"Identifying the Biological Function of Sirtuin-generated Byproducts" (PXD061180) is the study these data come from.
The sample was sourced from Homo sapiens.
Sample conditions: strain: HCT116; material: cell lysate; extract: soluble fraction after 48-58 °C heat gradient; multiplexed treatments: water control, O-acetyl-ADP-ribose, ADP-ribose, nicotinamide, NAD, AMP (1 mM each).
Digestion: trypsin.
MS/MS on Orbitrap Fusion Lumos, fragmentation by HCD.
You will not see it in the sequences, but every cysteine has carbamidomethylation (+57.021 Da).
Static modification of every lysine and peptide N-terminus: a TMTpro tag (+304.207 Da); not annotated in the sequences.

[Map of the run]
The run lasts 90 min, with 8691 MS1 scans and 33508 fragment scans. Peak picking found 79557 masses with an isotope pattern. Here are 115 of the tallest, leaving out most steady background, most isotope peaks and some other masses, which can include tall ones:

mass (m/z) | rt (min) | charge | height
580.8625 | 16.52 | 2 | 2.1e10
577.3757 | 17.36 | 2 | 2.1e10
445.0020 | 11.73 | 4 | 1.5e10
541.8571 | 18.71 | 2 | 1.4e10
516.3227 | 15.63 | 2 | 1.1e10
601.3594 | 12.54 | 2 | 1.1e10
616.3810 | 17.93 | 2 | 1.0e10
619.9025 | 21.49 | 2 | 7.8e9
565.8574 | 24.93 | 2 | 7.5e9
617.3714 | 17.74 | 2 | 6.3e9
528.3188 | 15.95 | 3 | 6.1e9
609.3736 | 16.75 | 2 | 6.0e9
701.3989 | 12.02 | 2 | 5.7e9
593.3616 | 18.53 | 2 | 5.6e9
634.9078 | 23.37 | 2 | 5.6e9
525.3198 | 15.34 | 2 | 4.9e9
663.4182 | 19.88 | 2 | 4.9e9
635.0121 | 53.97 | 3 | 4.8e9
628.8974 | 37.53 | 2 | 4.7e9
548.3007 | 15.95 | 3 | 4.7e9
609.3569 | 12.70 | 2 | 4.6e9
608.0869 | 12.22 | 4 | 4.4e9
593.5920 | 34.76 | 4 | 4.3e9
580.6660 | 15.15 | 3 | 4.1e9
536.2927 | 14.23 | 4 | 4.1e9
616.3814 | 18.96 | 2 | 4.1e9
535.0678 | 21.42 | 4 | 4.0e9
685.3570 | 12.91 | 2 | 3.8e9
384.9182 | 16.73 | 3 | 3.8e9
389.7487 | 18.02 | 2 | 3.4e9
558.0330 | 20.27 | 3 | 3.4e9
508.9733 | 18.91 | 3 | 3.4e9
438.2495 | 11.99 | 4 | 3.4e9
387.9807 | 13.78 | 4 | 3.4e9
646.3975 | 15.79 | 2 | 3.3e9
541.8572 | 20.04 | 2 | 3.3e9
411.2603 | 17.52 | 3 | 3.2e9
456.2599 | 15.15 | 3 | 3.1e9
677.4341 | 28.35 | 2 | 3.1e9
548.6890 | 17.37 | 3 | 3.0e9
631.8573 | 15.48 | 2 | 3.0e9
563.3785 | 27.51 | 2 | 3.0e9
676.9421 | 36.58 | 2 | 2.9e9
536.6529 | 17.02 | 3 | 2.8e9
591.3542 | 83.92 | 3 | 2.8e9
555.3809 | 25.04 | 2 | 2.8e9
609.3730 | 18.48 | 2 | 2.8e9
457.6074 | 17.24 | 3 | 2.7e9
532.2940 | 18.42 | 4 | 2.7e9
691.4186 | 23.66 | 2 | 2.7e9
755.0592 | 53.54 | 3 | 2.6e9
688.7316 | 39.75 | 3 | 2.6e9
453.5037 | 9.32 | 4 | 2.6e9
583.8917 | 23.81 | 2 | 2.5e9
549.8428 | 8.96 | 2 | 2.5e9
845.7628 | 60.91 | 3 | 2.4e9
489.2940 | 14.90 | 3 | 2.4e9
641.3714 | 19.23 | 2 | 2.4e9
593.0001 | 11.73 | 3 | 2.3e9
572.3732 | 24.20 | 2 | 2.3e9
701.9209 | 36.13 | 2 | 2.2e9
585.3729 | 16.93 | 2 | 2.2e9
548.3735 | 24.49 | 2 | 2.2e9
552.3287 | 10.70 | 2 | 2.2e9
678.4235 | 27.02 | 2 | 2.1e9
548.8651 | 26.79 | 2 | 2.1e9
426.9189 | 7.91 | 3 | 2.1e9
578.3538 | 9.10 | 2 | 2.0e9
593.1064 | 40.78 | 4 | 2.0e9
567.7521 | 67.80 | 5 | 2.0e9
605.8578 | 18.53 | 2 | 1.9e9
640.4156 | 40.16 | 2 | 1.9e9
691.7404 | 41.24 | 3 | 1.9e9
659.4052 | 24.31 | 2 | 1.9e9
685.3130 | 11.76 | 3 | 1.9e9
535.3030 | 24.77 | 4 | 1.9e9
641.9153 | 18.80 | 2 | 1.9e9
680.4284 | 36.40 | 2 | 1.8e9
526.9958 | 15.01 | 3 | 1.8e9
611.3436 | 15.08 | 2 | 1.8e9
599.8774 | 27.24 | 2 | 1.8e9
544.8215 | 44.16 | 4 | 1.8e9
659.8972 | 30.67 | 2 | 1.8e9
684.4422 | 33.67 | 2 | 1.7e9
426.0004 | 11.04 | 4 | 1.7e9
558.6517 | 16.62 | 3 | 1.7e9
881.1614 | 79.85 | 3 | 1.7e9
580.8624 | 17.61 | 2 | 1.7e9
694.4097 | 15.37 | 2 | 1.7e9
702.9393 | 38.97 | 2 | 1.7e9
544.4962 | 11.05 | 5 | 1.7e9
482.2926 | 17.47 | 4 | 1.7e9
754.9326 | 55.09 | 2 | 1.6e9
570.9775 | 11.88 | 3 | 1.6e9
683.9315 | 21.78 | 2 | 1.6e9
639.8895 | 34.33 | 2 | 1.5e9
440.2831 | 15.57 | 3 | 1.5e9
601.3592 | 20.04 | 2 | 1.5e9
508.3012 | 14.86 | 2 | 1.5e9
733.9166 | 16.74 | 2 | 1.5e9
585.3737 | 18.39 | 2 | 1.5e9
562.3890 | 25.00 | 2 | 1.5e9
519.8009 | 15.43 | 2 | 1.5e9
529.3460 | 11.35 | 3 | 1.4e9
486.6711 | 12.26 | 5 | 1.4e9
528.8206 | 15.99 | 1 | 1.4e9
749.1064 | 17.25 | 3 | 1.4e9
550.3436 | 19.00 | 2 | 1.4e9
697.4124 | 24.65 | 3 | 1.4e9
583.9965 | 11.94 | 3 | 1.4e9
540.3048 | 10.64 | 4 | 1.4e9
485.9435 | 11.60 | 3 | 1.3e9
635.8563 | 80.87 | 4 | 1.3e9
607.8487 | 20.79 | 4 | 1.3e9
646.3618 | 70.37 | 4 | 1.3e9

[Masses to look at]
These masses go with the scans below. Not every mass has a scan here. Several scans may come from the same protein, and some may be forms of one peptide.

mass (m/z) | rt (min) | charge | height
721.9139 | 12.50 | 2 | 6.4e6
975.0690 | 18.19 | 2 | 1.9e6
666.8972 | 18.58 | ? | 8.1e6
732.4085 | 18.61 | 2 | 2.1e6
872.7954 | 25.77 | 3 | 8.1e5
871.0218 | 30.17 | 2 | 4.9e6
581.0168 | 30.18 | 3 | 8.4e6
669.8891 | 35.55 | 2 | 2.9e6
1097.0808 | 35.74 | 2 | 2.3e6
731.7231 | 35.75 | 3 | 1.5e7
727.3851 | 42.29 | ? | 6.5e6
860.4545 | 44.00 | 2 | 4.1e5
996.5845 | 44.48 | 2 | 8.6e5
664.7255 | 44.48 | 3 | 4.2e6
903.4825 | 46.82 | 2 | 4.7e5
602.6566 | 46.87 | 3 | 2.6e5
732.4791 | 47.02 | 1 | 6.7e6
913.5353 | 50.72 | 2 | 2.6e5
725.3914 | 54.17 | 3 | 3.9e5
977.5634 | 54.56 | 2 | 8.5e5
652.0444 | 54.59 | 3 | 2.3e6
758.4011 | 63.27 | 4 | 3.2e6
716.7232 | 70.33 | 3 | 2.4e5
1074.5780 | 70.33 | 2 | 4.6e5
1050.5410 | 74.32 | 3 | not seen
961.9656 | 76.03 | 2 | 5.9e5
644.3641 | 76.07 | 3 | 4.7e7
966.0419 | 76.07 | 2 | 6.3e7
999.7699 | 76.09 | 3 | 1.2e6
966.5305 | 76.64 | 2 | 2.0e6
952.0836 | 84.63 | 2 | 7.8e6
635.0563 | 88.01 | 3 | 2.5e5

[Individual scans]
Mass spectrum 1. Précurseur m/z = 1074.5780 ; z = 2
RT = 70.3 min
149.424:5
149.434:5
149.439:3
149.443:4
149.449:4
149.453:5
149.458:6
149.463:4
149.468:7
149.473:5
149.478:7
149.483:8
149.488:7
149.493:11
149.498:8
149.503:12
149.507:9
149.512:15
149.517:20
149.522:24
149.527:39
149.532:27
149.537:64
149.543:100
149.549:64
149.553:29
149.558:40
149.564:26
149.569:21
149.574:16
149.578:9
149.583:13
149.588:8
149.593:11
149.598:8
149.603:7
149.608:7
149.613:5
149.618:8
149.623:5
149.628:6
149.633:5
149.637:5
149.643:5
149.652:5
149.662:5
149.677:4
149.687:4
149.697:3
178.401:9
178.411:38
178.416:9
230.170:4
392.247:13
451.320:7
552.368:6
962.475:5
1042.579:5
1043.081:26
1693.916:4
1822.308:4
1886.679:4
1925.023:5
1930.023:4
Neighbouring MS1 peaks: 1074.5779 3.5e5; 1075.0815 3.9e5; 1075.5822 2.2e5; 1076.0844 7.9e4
Identified fragments:
b1 392.247
y1 451.320
y2 552.368
b6 962.475
parent-CH4SO^2+ 1042.579
Best hit: SPNTEEIFNM(ox)LTK
Probability: 90%
Other contenders: none
Source protein: Transcription elongation factor SPT6 (SUPT6H, Q7KZ85)

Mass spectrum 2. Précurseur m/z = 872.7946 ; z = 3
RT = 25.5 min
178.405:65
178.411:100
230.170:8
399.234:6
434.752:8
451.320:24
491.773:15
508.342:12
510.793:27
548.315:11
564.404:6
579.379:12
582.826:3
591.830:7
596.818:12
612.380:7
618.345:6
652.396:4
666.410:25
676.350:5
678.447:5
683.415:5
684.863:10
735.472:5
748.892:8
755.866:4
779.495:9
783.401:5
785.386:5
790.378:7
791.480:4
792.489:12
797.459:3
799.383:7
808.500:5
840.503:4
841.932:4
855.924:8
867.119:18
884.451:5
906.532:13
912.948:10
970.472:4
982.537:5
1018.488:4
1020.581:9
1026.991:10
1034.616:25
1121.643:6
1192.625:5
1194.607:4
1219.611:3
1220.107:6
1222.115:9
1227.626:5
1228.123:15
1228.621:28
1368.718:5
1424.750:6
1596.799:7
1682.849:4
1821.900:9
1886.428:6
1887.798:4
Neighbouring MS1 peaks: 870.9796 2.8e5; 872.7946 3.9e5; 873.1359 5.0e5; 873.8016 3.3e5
Identified fragments:
y1 451.320
b6^2+ 510.793
y2 564.404
b8^2+ 596.818
b3 652.396
y3 678.447
y4 735.472
b11^2+ 755.866
b12-H2O^2+ 790.378
b4-NH3 791.480
y5 792.489
b12^2+ 799.383
b4 808.500
b13^2+ 855.924
parent-NH3^3+ 867.119
y6 906.532
b14^2+ 912.948
b6 1020.581
b17^2+ 1026.991
b8 1192.625
y11 1424.750
y13 1596.799
Best hit: YIARPDGDCASSLNGGNIK
Probability: 99%
Other contenders: none
Source protein: Zinc finger C2HC domain-containing protein 1A (ZC2HC1A, Q96GY0)

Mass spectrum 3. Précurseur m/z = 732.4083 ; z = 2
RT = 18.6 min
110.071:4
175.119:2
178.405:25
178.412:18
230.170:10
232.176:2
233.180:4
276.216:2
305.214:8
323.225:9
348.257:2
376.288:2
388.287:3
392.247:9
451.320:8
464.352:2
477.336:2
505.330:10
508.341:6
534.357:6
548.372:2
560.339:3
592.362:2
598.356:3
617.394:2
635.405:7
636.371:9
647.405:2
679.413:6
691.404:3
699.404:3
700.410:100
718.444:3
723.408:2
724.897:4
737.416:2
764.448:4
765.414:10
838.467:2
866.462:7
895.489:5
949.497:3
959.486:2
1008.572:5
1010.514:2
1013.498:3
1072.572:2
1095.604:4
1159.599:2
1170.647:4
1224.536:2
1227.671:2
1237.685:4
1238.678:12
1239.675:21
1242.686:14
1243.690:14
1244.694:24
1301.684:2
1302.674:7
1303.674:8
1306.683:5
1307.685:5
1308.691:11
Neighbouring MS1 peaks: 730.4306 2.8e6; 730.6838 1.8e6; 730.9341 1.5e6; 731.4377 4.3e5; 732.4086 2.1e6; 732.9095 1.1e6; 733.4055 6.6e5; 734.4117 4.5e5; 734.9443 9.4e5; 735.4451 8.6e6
Identified fragments:
tag ion 305.214
b1 392.247
y1 451.320
a2 477.336
b2 505.330
y2-CH4SO 534.357
y2 598.356
y3-CH4SO 635.405
b3 636.371
y3 699.404
parent-CH4SO^2+ 700.410
parent-H2O^2+ 723.408
a4 737.416
y4-CH4SO 764.448
b4 765.414
a5 838.467
b5 866.462
y5-CH4SO 895.489
b6-CH4SO 949.497
y5 959.486
y6-CH4SO 1008.572
b6 1013.498
y6 1072.572
Best hit: SLMETM(ox)K
Probability: 90%
Other contenders: none
Source protein: Cyclin-dependent kinase 11A (CDK11A, Q9UQ88) (or a close relative)

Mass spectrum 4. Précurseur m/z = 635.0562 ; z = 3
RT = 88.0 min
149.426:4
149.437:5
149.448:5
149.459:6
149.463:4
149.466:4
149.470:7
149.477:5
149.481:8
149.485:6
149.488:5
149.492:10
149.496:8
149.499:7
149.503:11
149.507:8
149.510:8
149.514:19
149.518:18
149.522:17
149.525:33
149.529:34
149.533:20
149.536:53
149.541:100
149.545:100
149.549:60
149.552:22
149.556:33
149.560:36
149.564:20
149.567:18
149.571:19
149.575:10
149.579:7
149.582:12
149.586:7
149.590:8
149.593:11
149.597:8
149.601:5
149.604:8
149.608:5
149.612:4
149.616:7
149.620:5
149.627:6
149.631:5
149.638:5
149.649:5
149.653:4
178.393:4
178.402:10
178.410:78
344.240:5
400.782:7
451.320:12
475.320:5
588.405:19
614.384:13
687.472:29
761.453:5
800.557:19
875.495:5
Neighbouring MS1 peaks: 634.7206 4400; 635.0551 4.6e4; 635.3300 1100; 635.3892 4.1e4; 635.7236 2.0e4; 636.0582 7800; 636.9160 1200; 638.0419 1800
Identified fragments:
y1 451.320
b2 475.320
b3 588.405
y2 614.384
b4 687.472
y3 761.453
b5 800.557
y4 875.495
Best hit: AVIVLVENFYK
Probability: 90%
Other contenders: none
Source protein: Protein S100-A16 (S100A16, Q96FQ6)

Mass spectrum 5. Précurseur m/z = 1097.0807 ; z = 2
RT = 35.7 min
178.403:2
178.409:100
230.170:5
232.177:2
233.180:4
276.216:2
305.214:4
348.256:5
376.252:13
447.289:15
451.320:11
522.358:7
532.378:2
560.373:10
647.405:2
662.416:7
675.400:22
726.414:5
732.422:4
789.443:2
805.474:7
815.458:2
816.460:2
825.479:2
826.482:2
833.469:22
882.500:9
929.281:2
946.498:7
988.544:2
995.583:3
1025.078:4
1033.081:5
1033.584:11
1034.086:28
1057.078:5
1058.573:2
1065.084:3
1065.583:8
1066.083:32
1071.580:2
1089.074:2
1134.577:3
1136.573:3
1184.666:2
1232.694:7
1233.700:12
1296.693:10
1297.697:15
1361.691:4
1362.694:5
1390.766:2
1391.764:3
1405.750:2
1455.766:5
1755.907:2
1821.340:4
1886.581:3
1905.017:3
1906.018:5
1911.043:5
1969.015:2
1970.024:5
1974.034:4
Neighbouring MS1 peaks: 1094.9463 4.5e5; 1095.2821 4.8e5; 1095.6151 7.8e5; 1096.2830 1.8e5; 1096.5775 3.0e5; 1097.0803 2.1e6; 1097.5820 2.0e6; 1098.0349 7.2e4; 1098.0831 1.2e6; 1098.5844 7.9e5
Identified fragments:
tag ion 305.214
a1 348.256
b1 376.252
b2 447.289
y1 451.320
y2 522.358
a3 532.378
b3 560.373
a4 647.405
y4-CH4SO 662.416
b4 675.400
y4 726.414
b5 732.422
a6 805.474
b6-H2O 815.458
y5-CH4SO 825.479
b6 833.469
y6-CH4SO 882.500
y6 946.498
y7-CH4SO 995.583
parent-CH4SO^2+ 1065.084
b9 1134.577
y10-CH4SO 1296.693
y10-CH4SO isotope 1297.697
Best hit: AALDGTPGM(ox)IGYGM(ox)AK
Probability: 99%
Other contenders: none
Source protein: Dihydropteridine reductase (QDPR, P09417)

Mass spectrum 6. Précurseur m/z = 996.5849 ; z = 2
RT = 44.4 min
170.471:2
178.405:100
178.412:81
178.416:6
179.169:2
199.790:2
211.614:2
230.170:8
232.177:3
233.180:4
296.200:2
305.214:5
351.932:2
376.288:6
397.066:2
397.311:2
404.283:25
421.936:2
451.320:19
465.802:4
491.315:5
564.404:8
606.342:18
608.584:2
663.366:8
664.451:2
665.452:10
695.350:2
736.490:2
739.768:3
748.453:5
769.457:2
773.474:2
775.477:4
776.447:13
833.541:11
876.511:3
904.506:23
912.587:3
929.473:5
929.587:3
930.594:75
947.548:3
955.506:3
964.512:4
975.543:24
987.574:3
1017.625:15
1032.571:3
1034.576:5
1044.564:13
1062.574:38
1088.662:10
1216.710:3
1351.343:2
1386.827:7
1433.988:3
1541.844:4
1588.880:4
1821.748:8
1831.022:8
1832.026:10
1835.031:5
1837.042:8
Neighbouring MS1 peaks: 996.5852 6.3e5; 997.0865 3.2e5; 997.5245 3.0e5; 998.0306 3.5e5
Identified fragments:
tag ion 305.214
a1 376.288
b1 404.283
y1 451.320
b2 491.315
y2 564.404
b3 606.342
b4 663.366
y3 665.452
y4 736.490
a5 748.453
b5 776.447
y5 833.541
a6 876.511
b6 904.506
y6-H2O 912.587
y6 930.594
a7 947.548
b7 975.543
parent-H2O^2+ 987.574
y7 1017.625
a8 1034.576
b8-H2O 1044.564
b8 1062.574
y8 1088.662
y11 1386.827
b13 1541.844
y13 1588.880
Best hit: VSDGLQASPPATLK
Probability: 99%
Other contenders: none
Source protein: Chondroitin sulfate proteoglycan 4 (CSPG4, Q6UVK1)

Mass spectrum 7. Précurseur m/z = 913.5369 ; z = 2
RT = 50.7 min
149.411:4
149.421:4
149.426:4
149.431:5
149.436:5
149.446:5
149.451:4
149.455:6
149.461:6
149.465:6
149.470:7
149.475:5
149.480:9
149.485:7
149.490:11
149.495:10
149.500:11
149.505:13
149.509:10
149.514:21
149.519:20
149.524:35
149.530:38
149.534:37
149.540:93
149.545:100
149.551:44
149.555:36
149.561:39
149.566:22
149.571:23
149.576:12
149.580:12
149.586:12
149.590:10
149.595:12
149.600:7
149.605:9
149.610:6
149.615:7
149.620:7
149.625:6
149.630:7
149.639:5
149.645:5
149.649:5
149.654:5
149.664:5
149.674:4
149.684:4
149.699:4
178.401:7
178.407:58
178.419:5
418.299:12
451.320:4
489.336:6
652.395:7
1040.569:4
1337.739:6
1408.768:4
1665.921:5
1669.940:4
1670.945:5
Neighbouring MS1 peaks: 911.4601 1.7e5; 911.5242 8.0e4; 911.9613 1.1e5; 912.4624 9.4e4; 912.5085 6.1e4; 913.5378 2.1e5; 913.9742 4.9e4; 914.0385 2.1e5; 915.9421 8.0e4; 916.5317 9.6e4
Identified fragments:
b1 418.299
y1 451.320
b2 489.336
y3 652.395
y6 1040.569
y9 1337.739
y10 1408.768
Best hit: IAPTVTTWSNK
Probability: 90%
Other contenders: none
Source protein: Isoform 7 of Protein transport protein Sec31A (SEC31A, O94979-7)

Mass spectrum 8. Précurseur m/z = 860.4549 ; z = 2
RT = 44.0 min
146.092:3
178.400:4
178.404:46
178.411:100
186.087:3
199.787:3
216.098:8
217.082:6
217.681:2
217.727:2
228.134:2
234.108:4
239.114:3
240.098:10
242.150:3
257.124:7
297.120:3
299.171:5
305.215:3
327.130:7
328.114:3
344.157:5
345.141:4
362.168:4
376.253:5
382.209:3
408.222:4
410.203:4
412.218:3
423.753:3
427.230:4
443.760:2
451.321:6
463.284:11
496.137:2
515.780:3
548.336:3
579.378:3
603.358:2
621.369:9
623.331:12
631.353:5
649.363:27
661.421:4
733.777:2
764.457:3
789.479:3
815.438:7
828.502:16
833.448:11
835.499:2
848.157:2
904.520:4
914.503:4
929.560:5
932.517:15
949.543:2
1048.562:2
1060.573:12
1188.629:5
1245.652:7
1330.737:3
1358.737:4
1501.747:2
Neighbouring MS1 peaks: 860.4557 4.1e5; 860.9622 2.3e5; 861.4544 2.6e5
Identified fragments:
y2-H2O 216.098
y2-NH3 217.082
y2 234.108
QGL internal 299.171
tag ion 305.215
y3-H2O 344.157
y3-NH3 345.141
y3 362.168
b1 376.253
PSVQ internal 412.218
QQGL internal 427.230
b2 463.284
a3 621.369
b3-H2O 631.353
b3 649.363
b5-H2O 815.438
b5 833.448
a6 904.520
b6-H2O 914.503
b6 932.517
b7 1060.573
b8 1188.629
b9 1245.652
a10 1330.737
b10 1358.737
Best hit: ASWPSVQQGLQQS
Probability: 99%
Other contenders: none
Source protein: DNA damage-binding protein 2 (DDB2, Q92466)

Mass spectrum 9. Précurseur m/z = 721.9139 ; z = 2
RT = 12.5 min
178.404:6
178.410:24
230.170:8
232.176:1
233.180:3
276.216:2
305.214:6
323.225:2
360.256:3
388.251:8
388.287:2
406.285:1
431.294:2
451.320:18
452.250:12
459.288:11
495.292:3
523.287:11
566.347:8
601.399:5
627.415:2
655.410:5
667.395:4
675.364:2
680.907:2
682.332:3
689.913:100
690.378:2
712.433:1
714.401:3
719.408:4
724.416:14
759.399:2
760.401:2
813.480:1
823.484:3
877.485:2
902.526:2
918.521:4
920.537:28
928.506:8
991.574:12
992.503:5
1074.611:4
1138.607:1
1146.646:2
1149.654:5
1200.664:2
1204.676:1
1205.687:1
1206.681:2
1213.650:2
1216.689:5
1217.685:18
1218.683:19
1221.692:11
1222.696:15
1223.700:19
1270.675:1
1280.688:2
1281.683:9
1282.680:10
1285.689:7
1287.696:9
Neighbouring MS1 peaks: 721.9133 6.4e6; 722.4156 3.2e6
Identified fragments:
tag ion 305.214
y1 451.320
b1 452.250
b2-CH4SO 459.288
a2 495.292
b2 523.287
y2 566.347
b4-CH4SO 655.410
y3 667.395
parent-CH4SO^2+ 689.913
b5-CH4SO 712.433
b4 719.408
y4 724.416
b6-CH4SO 813.480
y5 823.484
b6 877.485
y6-H2O 902.526
y6 920.537
b7-CH4SO 928.506
y7 991.574
b7 992.503
Best hit: M(ox)APVGTDK
Probability: 99%
Other contenders: none
Source protein: Transcription factor E2-alpha (TCF3, P15923)

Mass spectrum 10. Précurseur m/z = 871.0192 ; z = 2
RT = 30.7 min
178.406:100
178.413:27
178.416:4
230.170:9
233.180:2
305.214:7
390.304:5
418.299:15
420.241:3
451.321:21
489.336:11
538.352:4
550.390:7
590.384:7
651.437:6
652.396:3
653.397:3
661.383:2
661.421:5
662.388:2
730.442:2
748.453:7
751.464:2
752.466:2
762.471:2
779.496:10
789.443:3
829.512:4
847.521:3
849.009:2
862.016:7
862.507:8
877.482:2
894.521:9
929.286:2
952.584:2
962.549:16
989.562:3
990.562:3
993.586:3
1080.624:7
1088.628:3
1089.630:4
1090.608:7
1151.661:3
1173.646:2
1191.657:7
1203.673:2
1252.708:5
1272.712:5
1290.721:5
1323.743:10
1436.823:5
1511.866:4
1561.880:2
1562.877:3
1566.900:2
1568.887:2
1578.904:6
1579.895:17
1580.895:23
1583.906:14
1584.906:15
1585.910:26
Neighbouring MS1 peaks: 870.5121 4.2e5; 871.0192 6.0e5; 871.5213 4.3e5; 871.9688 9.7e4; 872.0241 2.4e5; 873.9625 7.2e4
Identified fragments:
tag ion 305.214
a1 390.304
b1 418.299
y1 451.321
b2 489.336
y2 550.390
b3 590.384
y3 651.437
b4 661.421
b5-H2O 730.442
b5 748.453
y4-NH3 762.471
y4 779.496
b6-H2O 829.512
b6 847.521
parent-H2O^2+ 862.016
parent-NH3^2+ 862.507
y5 894.521
b7 962.549
y6 993.586
y7 1080.624
b8 1090.608
y8 1151.661
b9-H2O 1173.646
b9 1191.657
y9 1252.708
b10-H2O 1272.712
b10 1290.721
y10 1323.743
Best hit: LATASVDQTVK
Probability: 99%
Other contenders: none
Source protein: DNA damage-binding protein 2 (DDB2, Q92466)

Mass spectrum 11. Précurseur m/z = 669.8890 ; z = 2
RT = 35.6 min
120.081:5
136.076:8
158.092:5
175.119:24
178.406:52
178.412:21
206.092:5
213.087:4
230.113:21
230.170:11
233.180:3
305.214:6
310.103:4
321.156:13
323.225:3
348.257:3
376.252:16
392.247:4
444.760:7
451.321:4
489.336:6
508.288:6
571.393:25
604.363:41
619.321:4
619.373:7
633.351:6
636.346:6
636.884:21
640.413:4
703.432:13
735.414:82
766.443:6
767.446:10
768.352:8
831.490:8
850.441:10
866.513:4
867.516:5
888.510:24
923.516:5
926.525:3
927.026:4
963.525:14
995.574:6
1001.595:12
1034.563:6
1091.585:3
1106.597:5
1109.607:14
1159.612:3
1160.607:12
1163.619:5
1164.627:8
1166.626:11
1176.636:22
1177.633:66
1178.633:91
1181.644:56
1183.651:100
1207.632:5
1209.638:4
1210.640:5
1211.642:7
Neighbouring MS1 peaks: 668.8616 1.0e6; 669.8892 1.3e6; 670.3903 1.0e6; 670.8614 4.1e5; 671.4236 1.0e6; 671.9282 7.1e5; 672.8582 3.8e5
Identified fragments:
immonium Y 136.076
y1-NH3 158.092
y1 175.119
tag ion 305.214
y2-NH3 321.156
a1 348.257
b1 376.252
b2 489.336
y4 508.288
b3 604.363
y5-NH3 619.321
y5 636.346
b4 703.432
y6 735.414
b5 831.490
y7 850.441
b6 888.510
y8 963.525
b7 1001.595
Best hit: ALDVQGIYR
Probability: 99%
Other contenders: none
Source protein: GEM-interacting protein (GMIP, Q9P107)

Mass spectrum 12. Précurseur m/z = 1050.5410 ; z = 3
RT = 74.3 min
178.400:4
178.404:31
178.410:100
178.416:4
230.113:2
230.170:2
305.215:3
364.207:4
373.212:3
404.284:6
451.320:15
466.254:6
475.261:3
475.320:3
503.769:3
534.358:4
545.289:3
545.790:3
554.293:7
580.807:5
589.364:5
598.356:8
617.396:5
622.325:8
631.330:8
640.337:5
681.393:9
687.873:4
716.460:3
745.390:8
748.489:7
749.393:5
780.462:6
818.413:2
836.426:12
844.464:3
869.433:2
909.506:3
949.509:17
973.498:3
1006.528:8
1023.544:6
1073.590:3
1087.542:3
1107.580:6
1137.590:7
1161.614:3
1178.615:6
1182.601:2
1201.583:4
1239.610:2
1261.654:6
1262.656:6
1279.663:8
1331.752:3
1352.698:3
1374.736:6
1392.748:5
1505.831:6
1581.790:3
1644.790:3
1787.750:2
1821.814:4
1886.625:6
Identified fragments:
GTA internal 230.113
tag ion 305.215
b1 404.284
y1 451.320
b2 475.320
y2-CH4SO 534.358
b3 589.364
y2 598.356
y3-CH4SO 681.393
y3 745.390
b4 749.393
y4-CH4SO 780.462
b5-H2O 818.413
b5 836.426
y4 844.464
y5-CH4SO 909.506
b6 949.509
y5 973.498
b7 1006.528
y6-CH4SO 1023.544
y6 1087.542
b8 1107.580
y7-CH4SO 1137.590
b9 1178.615
y7 1201.583
b10-H2O 1261.654
b10-H2O isotope 1262.656
b10 1279.663
b11-H2O 1374.736
b11 1392.748
b12 1505.831
y11 1644.790
Best hit: VANCSLGTATIISENLNNEVM(ox)M(ox)K
Probability: 99%
Other contenders: none
Source protein: Rab11 family-interacting protein 1 (RAB11FIP1, Q6WKZ4)

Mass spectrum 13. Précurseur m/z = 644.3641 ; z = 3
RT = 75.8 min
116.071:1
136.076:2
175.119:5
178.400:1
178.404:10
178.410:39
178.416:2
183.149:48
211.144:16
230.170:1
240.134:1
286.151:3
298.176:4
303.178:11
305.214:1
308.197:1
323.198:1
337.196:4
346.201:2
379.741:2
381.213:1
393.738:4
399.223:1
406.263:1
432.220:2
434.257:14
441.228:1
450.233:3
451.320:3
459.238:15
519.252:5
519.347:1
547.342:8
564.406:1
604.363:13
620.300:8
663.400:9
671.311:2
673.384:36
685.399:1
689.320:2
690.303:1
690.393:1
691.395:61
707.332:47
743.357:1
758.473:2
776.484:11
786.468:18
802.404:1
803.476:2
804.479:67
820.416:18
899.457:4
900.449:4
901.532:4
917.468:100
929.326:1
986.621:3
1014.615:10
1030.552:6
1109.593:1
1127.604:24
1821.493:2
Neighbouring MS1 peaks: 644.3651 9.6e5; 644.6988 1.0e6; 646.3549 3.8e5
Identified fragments:
y1 175.119
LP-CO internal 183.149
LP internal 211.144
y2-NH3 286.151
SLP internal 298.176
y2 303.178
tag ion 305.214
PLP internal 308.197
PLST internal 399.223
a1 406.263
y3 432.220
b1 434.257
y8-H2O^2+ 450.233
y8^2+ 459.238
y4 519.252
a2 519.347
b2 547.342
b3 604.363
y5 620.300
a4 663.400
b4-H2O 673.384
y6-H2O 689.320
y6-NH3 690.303
b4 691.395
y6 707.332
a5 776.484
b5-H2O 786.468
y7-H2O 802.404
b5 804.479
y7 820.416
y8-H2O 899.457
y8-NH3 900.449
b6 901.532
y8 917.468
a7 986.621
b7 1014.615
y9 1030.552
y10-H2O 1109.593
y10 1127.604
Best hit: ELGSLPLPLSTSEQR
Probability: 99%
Other contenders: none
Source protein: Syntaxin-12 (STX12, Q86Y82)

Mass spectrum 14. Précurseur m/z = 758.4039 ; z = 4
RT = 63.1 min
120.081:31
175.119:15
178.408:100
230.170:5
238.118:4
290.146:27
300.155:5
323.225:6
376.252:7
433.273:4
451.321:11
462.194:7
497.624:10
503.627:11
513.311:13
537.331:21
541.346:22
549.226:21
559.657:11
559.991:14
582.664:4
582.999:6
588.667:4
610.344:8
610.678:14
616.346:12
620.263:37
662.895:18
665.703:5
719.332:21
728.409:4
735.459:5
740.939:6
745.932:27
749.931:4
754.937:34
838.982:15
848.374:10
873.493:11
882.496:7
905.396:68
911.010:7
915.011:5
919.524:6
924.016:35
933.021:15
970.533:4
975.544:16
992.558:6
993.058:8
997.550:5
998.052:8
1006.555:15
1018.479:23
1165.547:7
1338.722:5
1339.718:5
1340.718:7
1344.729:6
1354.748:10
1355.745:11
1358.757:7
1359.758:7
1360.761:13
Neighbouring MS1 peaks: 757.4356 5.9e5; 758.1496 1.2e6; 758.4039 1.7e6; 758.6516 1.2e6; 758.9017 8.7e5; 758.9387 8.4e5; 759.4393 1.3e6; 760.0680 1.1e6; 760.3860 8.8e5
Identified fragments:
immonium F 120.081
y1 175.119
y2 290.146
LGE internal 300.155
b1 376.252
y4 462.194
b12^3+ 503.627
b2 513.311
b7^2+ 537.331
y5 549.226
b14^3+ 559.657
b14^3+ isotope 559.991
b15^3+ 588.667
y6 620.263
b10^2+ 662.895
y7 719.332
b12-H2O^2+ 745.932
b12^2+ 754.937
b14^2+ 838.982
y8 848.374
b15-H2O^2+ 873.493
b15^2+ 882.496
y9 905.396
b16-H2O^2+ 924.016
b16^2+ 933.021
b17-H2O^2+ 997.550
b17-H2O^2+ isotope 998.052
b17^2+ 1006.555
y10 1018.479
y11 1165.547
Best hit: AHPRPPLPPGPSPASTFLGEVASGDDR with an M+1 precursor
Probability: 99%
Other contenders: none
Source protein: Phosphatidylinositol 3,4,5-trisphosphate 5-phosphatase 2 (INPPL1, O15357)

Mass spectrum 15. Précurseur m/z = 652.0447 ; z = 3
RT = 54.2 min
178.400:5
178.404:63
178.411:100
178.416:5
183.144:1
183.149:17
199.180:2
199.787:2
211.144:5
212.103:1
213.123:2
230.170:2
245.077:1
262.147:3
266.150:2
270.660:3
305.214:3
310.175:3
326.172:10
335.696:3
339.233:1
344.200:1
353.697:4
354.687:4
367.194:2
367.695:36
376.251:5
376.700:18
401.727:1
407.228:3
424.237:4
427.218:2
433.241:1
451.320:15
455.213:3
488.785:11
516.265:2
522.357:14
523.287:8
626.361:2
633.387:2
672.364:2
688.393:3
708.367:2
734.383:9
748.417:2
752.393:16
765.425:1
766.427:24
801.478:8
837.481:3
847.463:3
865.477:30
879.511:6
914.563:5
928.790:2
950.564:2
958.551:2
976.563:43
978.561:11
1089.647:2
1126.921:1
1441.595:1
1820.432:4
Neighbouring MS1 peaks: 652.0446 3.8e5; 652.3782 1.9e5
Identified fragments:
tag ion 305.214
PID internal 326.172
b1 376.251
y1 451.320
PIDE internal 455.213
y6^2+ 488.785
y2 522.357
b2 523.287
y3-H2O 633.387
b4-CH4SO 688.393
b4-H2O 734.383
y4-H2O 748.417
b4 752.393
y4 766.427
b5-CH4SO 801.478
a5 837.481
b5-H2O 847.463
b5 865.477
y5 879.511
b6-CH4SO 914.563
a6 950.564
y6-H2O 958.551
y6 976.563
b6 978.561
y7 1089.647
Best hit: AM(ox)QTLIPIDEAK
Probability: 99%
Other contenders: none
Source protein: Importin-4 (IPO4, Q8TEX9)

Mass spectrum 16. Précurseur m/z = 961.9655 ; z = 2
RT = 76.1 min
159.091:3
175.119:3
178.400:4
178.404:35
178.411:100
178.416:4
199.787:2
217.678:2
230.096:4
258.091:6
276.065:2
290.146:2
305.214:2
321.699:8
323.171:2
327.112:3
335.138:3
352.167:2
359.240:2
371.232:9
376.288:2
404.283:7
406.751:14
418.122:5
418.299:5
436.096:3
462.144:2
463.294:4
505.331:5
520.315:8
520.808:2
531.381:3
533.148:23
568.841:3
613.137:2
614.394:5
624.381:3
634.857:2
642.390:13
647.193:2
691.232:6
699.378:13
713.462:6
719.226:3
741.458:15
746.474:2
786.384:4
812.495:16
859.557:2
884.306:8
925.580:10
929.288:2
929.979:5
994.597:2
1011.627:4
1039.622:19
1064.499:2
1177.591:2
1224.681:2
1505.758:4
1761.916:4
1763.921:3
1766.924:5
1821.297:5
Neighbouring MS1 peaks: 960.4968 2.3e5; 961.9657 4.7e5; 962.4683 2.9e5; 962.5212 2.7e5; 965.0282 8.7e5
Identified fragments:
immonium W 159.091
tag ion 305.214
y2 352.167
a1 376.288
b1 404.283
PCC internal 418.122
CCD internal 436.096
CDW internal 462.144
b6^2+ 463.294
b2 505.331
b7^2+ 520.315
PCCD internal 533.148
b8^2+ 568.841
a3 614.394
b3-H2O 624.381
b3 642.390
a4 713.462
PCCDW internal 719.226
b4 741.458
b11^2+ 786.384
b5 812.495
y6 884.306
b6 925.580
a7 1011.627
b7 1039.622
Best hit: VTHVALNPCCDWF
Probability: 99%
Other contenders: none
Source protein: DNA damage-binding protein 2 (DDB2, Q92466)

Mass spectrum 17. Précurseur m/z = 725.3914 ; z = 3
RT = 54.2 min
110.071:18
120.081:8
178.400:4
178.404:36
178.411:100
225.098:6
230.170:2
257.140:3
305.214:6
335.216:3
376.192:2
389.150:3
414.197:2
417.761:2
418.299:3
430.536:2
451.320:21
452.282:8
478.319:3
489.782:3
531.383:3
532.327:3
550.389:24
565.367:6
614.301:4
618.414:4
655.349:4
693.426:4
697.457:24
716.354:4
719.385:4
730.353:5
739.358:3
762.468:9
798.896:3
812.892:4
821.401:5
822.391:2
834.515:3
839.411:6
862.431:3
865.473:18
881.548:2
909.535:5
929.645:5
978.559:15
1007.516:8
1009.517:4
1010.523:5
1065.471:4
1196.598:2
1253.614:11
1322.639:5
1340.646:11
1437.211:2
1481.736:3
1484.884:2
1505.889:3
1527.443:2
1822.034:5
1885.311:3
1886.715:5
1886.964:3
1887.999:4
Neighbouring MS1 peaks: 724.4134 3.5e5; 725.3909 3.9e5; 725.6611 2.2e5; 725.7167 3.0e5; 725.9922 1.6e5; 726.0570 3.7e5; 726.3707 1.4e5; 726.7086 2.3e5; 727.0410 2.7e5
Identified fragments:
immonium H 110.071
immonium F 120.081
SH internal 225.098
tag ion 305.214
DIC internal 389.150
IQGD internal 414.197
y4^2+ 417.761
y1 451.320
b1 452.282
y2 550.389
b2 565.367
y8^2+ 655.349
b3 693.426
y3 697.457
parent-H2O^3+ 719.385
b10-H2O^2+ 730.353
b10^2+ 739.358
b11^2+ 812.892
y4 834.515
b12^2+ 862.431
b5 865.473
b6 978.559
y7 1196.598
b8 1253.614
b9-H2O 1322.639
b9 1340.646
y10 1481.736
Best hit: FIQGDICDSHFVK
Probability: 99%
Other contenders: none
Source protein: dTDP-D-glucose 4,6-dehydratase (TGDS, O95455)

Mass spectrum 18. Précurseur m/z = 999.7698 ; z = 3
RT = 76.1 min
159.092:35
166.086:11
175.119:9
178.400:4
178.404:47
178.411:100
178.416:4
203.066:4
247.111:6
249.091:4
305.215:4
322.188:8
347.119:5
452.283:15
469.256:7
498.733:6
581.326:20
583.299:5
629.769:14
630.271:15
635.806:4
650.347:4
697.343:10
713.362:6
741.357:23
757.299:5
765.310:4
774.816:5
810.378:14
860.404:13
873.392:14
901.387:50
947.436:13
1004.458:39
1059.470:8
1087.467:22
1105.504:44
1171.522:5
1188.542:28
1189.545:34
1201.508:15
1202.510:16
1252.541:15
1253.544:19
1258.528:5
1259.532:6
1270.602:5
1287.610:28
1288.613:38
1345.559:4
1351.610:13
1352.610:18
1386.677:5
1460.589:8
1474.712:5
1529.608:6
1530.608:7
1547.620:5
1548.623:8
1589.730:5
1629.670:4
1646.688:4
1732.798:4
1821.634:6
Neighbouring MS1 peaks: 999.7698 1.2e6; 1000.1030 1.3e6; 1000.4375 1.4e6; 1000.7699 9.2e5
Identified fragments:
immonium W 159.092
y1 175.119
SD internal 203.066
VM(ox) internal 247.111
M(ox)T internal 249.091
tag ion 305.215
y2 322.188
CW internal 347.119
b1 452.283
y3 469.256
b2 581.326
y4 583.299
y5 697.343
a3 713.362
b3 741.357
y6 860.404
a4 873.392
b4 901.387
y7 947.436
y8 1004.458
a5 1059.470
b5 1087.467
y9 1105.504
y10-CH4SO 1188.542
y10-CH4SO isotope 1189.545
b6 1201.508
b6 isotope 1202.510
y10 1252.541
y10 isotope 1253.544
b7 1258.528
b7 isotope 1259.532
y11-CH4SO 1287.610
y11-CH4SO isotope 1288.613
b8 1345.559
y11 1351.610
y11 isotope 1352.610
y12-CH4SO 1386.677
b9 1460.589
b10-H2O 1529.608
b10-NH3 1530.608
b10 1547.620
b10 isotope 1548.623
b11-NH3 1629.670
b11 1646.688
y16-CH4SO 1732.798
Best hit: FECCWNGSDSVVM(ox)TGSYNNFFR
Probability: 99%
Other contenders: none
Source protein: Serine/threonine-protein phosphatase 2A 55 kDa regulatory subunit B alpha isoform (PPP2R2A, P63151)

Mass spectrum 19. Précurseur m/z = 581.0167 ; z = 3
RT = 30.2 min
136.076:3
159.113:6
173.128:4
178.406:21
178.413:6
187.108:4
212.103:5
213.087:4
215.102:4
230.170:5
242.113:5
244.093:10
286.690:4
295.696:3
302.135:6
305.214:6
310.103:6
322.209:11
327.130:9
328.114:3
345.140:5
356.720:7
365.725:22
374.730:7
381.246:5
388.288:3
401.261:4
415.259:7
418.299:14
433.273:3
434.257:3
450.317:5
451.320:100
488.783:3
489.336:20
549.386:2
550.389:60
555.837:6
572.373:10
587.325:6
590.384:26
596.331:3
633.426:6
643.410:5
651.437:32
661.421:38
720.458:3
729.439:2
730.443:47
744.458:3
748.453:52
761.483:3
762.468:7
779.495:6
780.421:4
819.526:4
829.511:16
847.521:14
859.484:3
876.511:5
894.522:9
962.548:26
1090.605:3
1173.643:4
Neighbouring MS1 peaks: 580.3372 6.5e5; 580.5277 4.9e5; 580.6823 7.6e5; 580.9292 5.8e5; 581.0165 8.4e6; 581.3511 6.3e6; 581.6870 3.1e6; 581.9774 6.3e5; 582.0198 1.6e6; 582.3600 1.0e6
Same neutral mass as scan 10, at another charge. The peaks in common include that scan's b6, b7, b8, y1, y2, y3, y4 and y5.
Identified fragments:
SV-CO internal 159.113
SV internal 187.108
VD internal 215.102
DQ internal 244.093
SVD internal 302.135
tag ion 305.214
DQT-H2O internal 327.130
DQT internal 345.140
y4-H2O^2+ 381.246
b1 418.299
y1 451.320
y6-NH3^2+ 488.783
b2 489.336
y2 550.389
b3-H2O 572.373
b3 590.384
y3-H2O 633.426
b4-H2O 643.410
y3 651.437
b4 661.421
a5 720.458
b5-H2O 730.443
b5 748.453
y4-H2O 761.483
y4-NH3 762.468
y4 779.495
a6 819.526
b6-H2O 829.511
b6 847.521
y5-H2O 876.511
y5 894.522
b7 962.548
b8 1090.605
b9-H2O 1173.643
Best hit: LATASVDQTVK
Probability: 99%
Other contenders: none
Source protein: DNA damage-binding protein 2 (DDB2, Q92466)

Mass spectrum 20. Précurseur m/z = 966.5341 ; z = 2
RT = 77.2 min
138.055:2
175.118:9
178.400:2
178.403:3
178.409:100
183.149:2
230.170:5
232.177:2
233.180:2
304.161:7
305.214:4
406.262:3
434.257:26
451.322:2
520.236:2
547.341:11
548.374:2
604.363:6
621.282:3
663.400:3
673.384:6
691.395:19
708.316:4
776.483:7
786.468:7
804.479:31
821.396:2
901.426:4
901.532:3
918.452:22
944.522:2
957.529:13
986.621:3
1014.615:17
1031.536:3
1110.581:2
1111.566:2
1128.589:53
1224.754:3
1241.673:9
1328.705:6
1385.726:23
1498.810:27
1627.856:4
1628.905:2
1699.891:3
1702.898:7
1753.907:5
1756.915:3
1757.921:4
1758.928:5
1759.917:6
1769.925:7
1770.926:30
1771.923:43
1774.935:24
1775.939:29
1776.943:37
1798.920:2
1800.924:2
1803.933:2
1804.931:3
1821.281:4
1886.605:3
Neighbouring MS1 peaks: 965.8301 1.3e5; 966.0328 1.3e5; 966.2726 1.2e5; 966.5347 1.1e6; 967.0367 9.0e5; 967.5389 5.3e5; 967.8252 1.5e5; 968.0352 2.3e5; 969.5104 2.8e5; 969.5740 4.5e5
Compared with scan 13, the neutral mass is about 0.98 Da heavier. Recurring here: scan 13's b1, b2, b3, b4, b5, b6, b7 and y1. Moved by the same mass: scan 13's y2 to 304.161, y4 to 520.236, y5 to 621.282, y6 to 708.316, y7 to 821.396.
Identified fragments:
y1 175.118
y2 304.161
tag ion 305.214
a1 406.262
b1 434.257
y4 520.236
b2 547.341
b3 604.363
y5 621.282
a4 663.400
b4-H2O 673.384
b4 691.395
y6 708.316
a5 776.483
b5-H2O 786.468
b5 804.479
y7 821.396
y8-NH3 901.426
b6 901.532
y8 918.452
parent-H2O^2+ 957.529
a7 986.621
b7 1014.615
y9 1031.536
y10-H2O 1110.581
y10-NH3 1111.566
y10 1128.589
b9 1224.754
y11 1241.673
y12 1328.705
y13 1385.726
y14 1498.810
b13 1628.905
Best hit: ELGSLPLPLSTSEQ(deam)R
Probability: 99%
Other contenders: none
Source protein: Syntaxin-12 (STX12, Q86Y82)

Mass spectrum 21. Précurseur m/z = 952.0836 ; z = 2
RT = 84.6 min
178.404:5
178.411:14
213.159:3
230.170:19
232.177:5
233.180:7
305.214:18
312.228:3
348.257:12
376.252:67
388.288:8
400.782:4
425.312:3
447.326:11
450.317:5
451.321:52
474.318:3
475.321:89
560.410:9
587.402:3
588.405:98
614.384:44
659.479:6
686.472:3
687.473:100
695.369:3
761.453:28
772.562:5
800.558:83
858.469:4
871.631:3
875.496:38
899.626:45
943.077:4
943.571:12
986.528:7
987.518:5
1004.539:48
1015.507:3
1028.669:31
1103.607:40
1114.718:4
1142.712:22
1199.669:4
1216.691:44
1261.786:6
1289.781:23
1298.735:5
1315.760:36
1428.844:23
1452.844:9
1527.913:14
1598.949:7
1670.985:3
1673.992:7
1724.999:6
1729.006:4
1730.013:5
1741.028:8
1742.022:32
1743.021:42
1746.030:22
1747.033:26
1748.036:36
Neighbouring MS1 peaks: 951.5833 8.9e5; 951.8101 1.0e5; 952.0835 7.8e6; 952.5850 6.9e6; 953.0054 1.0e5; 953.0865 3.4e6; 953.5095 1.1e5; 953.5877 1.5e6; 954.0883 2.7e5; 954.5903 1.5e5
Same neutral mass as scan 4, in a different charge state, but 3 min earlier. Recurring here: scan 4's b2, b3, b4, b5, y1, y2, y3 and y4.
Identified fragments:
VI internal 213.159
tag ion 305.214
VIV internal 312.228
a1 348.257
b1 376.252
VIVL internal 425.312
a2 447.326
y1 451.321
b2 475.321
a3 560.410
b3 588.405
y2 614.384
a4 659.479
b4 687.473
y3 761.453
a5 772.562
b5 800.558
y4-NH3 858.469
a6 871.631
y4 875.496
b6 899.626
parent-H2O^2+ 943.077
parent-NH3^2+ 943.571
y5-H2O 986.528
y5-NH3 987.518
y5 1004.539
b7 1028.669
y6 1103.607
a8 1114.718
b8 1142.712
y7-NH3 1199.669
y7 1216.691
a9 1261.786
b9 1289.781
y8-NH3 1298.735
y8 1315.760
y9 1428.844
b10 1452.844
y10 1527.913
Best hit: AVIVLVENFYK
Probability: 99%
Other contenders: none
Source protein: Protein S100-A16 (S100A16, Q96FQ6)

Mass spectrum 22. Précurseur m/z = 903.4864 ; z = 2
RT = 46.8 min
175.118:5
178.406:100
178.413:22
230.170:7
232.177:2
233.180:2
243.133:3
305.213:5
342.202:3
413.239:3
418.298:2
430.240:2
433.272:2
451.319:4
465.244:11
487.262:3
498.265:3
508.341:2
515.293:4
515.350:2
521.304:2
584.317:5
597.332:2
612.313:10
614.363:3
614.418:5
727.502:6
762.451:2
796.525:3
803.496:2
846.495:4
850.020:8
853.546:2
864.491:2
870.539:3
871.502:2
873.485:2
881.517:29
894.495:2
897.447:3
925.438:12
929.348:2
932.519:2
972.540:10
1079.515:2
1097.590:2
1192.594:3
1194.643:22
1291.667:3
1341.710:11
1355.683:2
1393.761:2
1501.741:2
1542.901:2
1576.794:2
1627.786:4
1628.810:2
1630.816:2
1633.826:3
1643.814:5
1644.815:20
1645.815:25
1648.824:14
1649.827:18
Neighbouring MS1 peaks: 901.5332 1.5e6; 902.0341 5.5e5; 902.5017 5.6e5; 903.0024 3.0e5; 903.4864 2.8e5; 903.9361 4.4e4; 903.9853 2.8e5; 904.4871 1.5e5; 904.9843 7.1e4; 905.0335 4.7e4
Identified fragments:
y1 175.118
tag ion 305.213
b1 465.244
y5-NH3 498.265
y5 515.293
PGLVGP internal 521.304
a2 584.317
y6-NH3 597.332
b2 612.313
y6 614.363
y9-NH3 864.491
y9 881.517
a5 897.447
b5 925.438
b7 1079.515
y11 1097.590
b8 1192.594
y12 1194.643
b9 1291.667
y13 1341.710
Best hit: CFPSEPGLVGPSVR
Probability: 90%
Other contenders: none
Source protein: Methionine--tRNA ligase, mitochondrial (MARS2, Q96GW9)

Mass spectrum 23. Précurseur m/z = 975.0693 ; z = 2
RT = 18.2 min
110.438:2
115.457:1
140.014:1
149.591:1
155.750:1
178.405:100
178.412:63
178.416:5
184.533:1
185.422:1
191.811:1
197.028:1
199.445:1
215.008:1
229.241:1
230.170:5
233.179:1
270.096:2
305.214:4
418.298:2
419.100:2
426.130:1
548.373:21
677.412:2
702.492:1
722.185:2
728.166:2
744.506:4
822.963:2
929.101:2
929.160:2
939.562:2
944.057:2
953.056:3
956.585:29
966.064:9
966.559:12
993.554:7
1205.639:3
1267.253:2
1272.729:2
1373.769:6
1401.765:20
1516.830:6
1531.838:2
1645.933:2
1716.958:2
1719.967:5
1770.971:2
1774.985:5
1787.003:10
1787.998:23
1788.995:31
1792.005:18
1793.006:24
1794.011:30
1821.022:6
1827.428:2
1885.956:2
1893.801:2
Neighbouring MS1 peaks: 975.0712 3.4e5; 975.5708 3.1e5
Identified fragments:
tag ion 305.214
b1 418.298
y2 548.373
y3 677.412
b4 744.506
b6-NH3 939.562
b6 956.585
parent-H2O^2+ 966.064
parent-NH3^2+ 966.559
y6 993.554
y8 1205.639
b9 1272.729
a10 1373.769
b10 1401.765
y11 1531.838
Best hit: LGIRPDQTSEPK
Probability: 65%
Other contenders: none
Source protein: NADH-cytochrome b5 reductase 2 (CYB5R2, Q6BCY4), if the peptide is right

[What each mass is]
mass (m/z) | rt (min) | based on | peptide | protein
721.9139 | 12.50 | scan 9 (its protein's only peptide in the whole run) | M(ox)APVGTDK | TCF3 (rests on one peptide)
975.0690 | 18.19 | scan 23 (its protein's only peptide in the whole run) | LGIRPDQTSEPK (uncertain) | CYB5R2, if the peptide is right (rests on one peptide)
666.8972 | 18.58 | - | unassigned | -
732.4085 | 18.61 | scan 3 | SLMETM(ox)K | CDK11A (or a close relative)
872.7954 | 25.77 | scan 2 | YIARPDGDCASSLNGGNIK | ZC2HC1A
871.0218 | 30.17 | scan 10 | LATASVDQTVK | DDB2
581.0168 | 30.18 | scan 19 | LATASVDQTVK | DDB2
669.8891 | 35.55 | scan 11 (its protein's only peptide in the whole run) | ALDVQGIYR | GMIP (rests on one peptide)
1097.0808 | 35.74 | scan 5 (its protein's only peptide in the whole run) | AALDGTPGM(ox)IGYGM(ox)AK | QDPR (rests on one peptide)
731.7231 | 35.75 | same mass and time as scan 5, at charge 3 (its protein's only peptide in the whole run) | AALDGTPGM(ox)IGYGM(ox)AK | QDPR (rests on one peptide)
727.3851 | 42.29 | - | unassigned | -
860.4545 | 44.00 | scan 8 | ASWPSVQQGLQQS | DDB2
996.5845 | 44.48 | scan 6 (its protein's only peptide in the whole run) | VSDGLQASPPATLK | CSPG4 (rests on one peptide)
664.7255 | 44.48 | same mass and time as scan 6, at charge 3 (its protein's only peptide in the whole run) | VSDGLQASPPATLK | CSPG4 (rests on one peptide)
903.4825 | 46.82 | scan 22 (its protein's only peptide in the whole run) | CFPSEPGLVGPSVR | MARS2 (rests on one peptide)
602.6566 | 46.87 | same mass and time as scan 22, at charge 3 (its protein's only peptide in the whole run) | CFPSEPGLVGPSVR | MARS2 (rests on one peptide)
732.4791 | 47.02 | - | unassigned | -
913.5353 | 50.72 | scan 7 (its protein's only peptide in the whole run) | IAPTVTTWSNK | SEC31A (rests on one peptide)
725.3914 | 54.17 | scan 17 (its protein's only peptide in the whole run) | FIQGDICDSHFVK | TGDS (rests on one peptide)
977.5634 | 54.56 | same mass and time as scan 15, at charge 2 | AM(ox)QTLIPIDEAK | IPO4
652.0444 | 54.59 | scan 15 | AM(ox)QTLIPIDEAK | IPO4
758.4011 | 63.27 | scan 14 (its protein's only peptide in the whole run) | AHPRPPLPPGPSPASTFLGEVASGDDR with an M+1 precursor | INPPL1 (rests on one peptide)
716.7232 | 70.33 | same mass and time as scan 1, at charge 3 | SPNTEEIFNM(ox)LTK | SUPT6H
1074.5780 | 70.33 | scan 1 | SPNTEEIFNM(ox)LTK | SUPT6H
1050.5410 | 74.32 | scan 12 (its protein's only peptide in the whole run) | VANCSLGTATIISENLNNEVM(ox)M(ox)K | RAB11FIP1 (rests on one peptide)
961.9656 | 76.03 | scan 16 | VTHVALNPCCDWF | DDB2
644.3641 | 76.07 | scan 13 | ELGSLPLPLSTSEQR | STX12
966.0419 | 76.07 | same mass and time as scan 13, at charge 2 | ELGSLPLPLSTSEQR | STX12
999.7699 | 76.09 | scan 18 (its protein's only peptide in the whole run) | FECCWNGSDSVVM(ox)TGSYNNFFR | PPP2R2A (rests on one peptide)
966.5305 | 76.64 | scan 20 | ELGSLPLPLSTSEQ(deam)R | STX12
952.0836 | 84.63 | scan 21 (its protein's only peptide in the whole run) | AVIVLVENFYK | S100A16 (rests on one peptide)
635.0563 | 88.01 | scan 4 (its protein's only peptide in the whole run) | AVIVLVENFYK | S100A16 (rests on one peptide)

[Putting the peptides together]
- Scans 8, 10, 16 and 19: 3 peptides of DNA damage-binding protein 2 (DDB2, Q92466). These scans cover residues 81-93 and 245-268 of its 427 residues.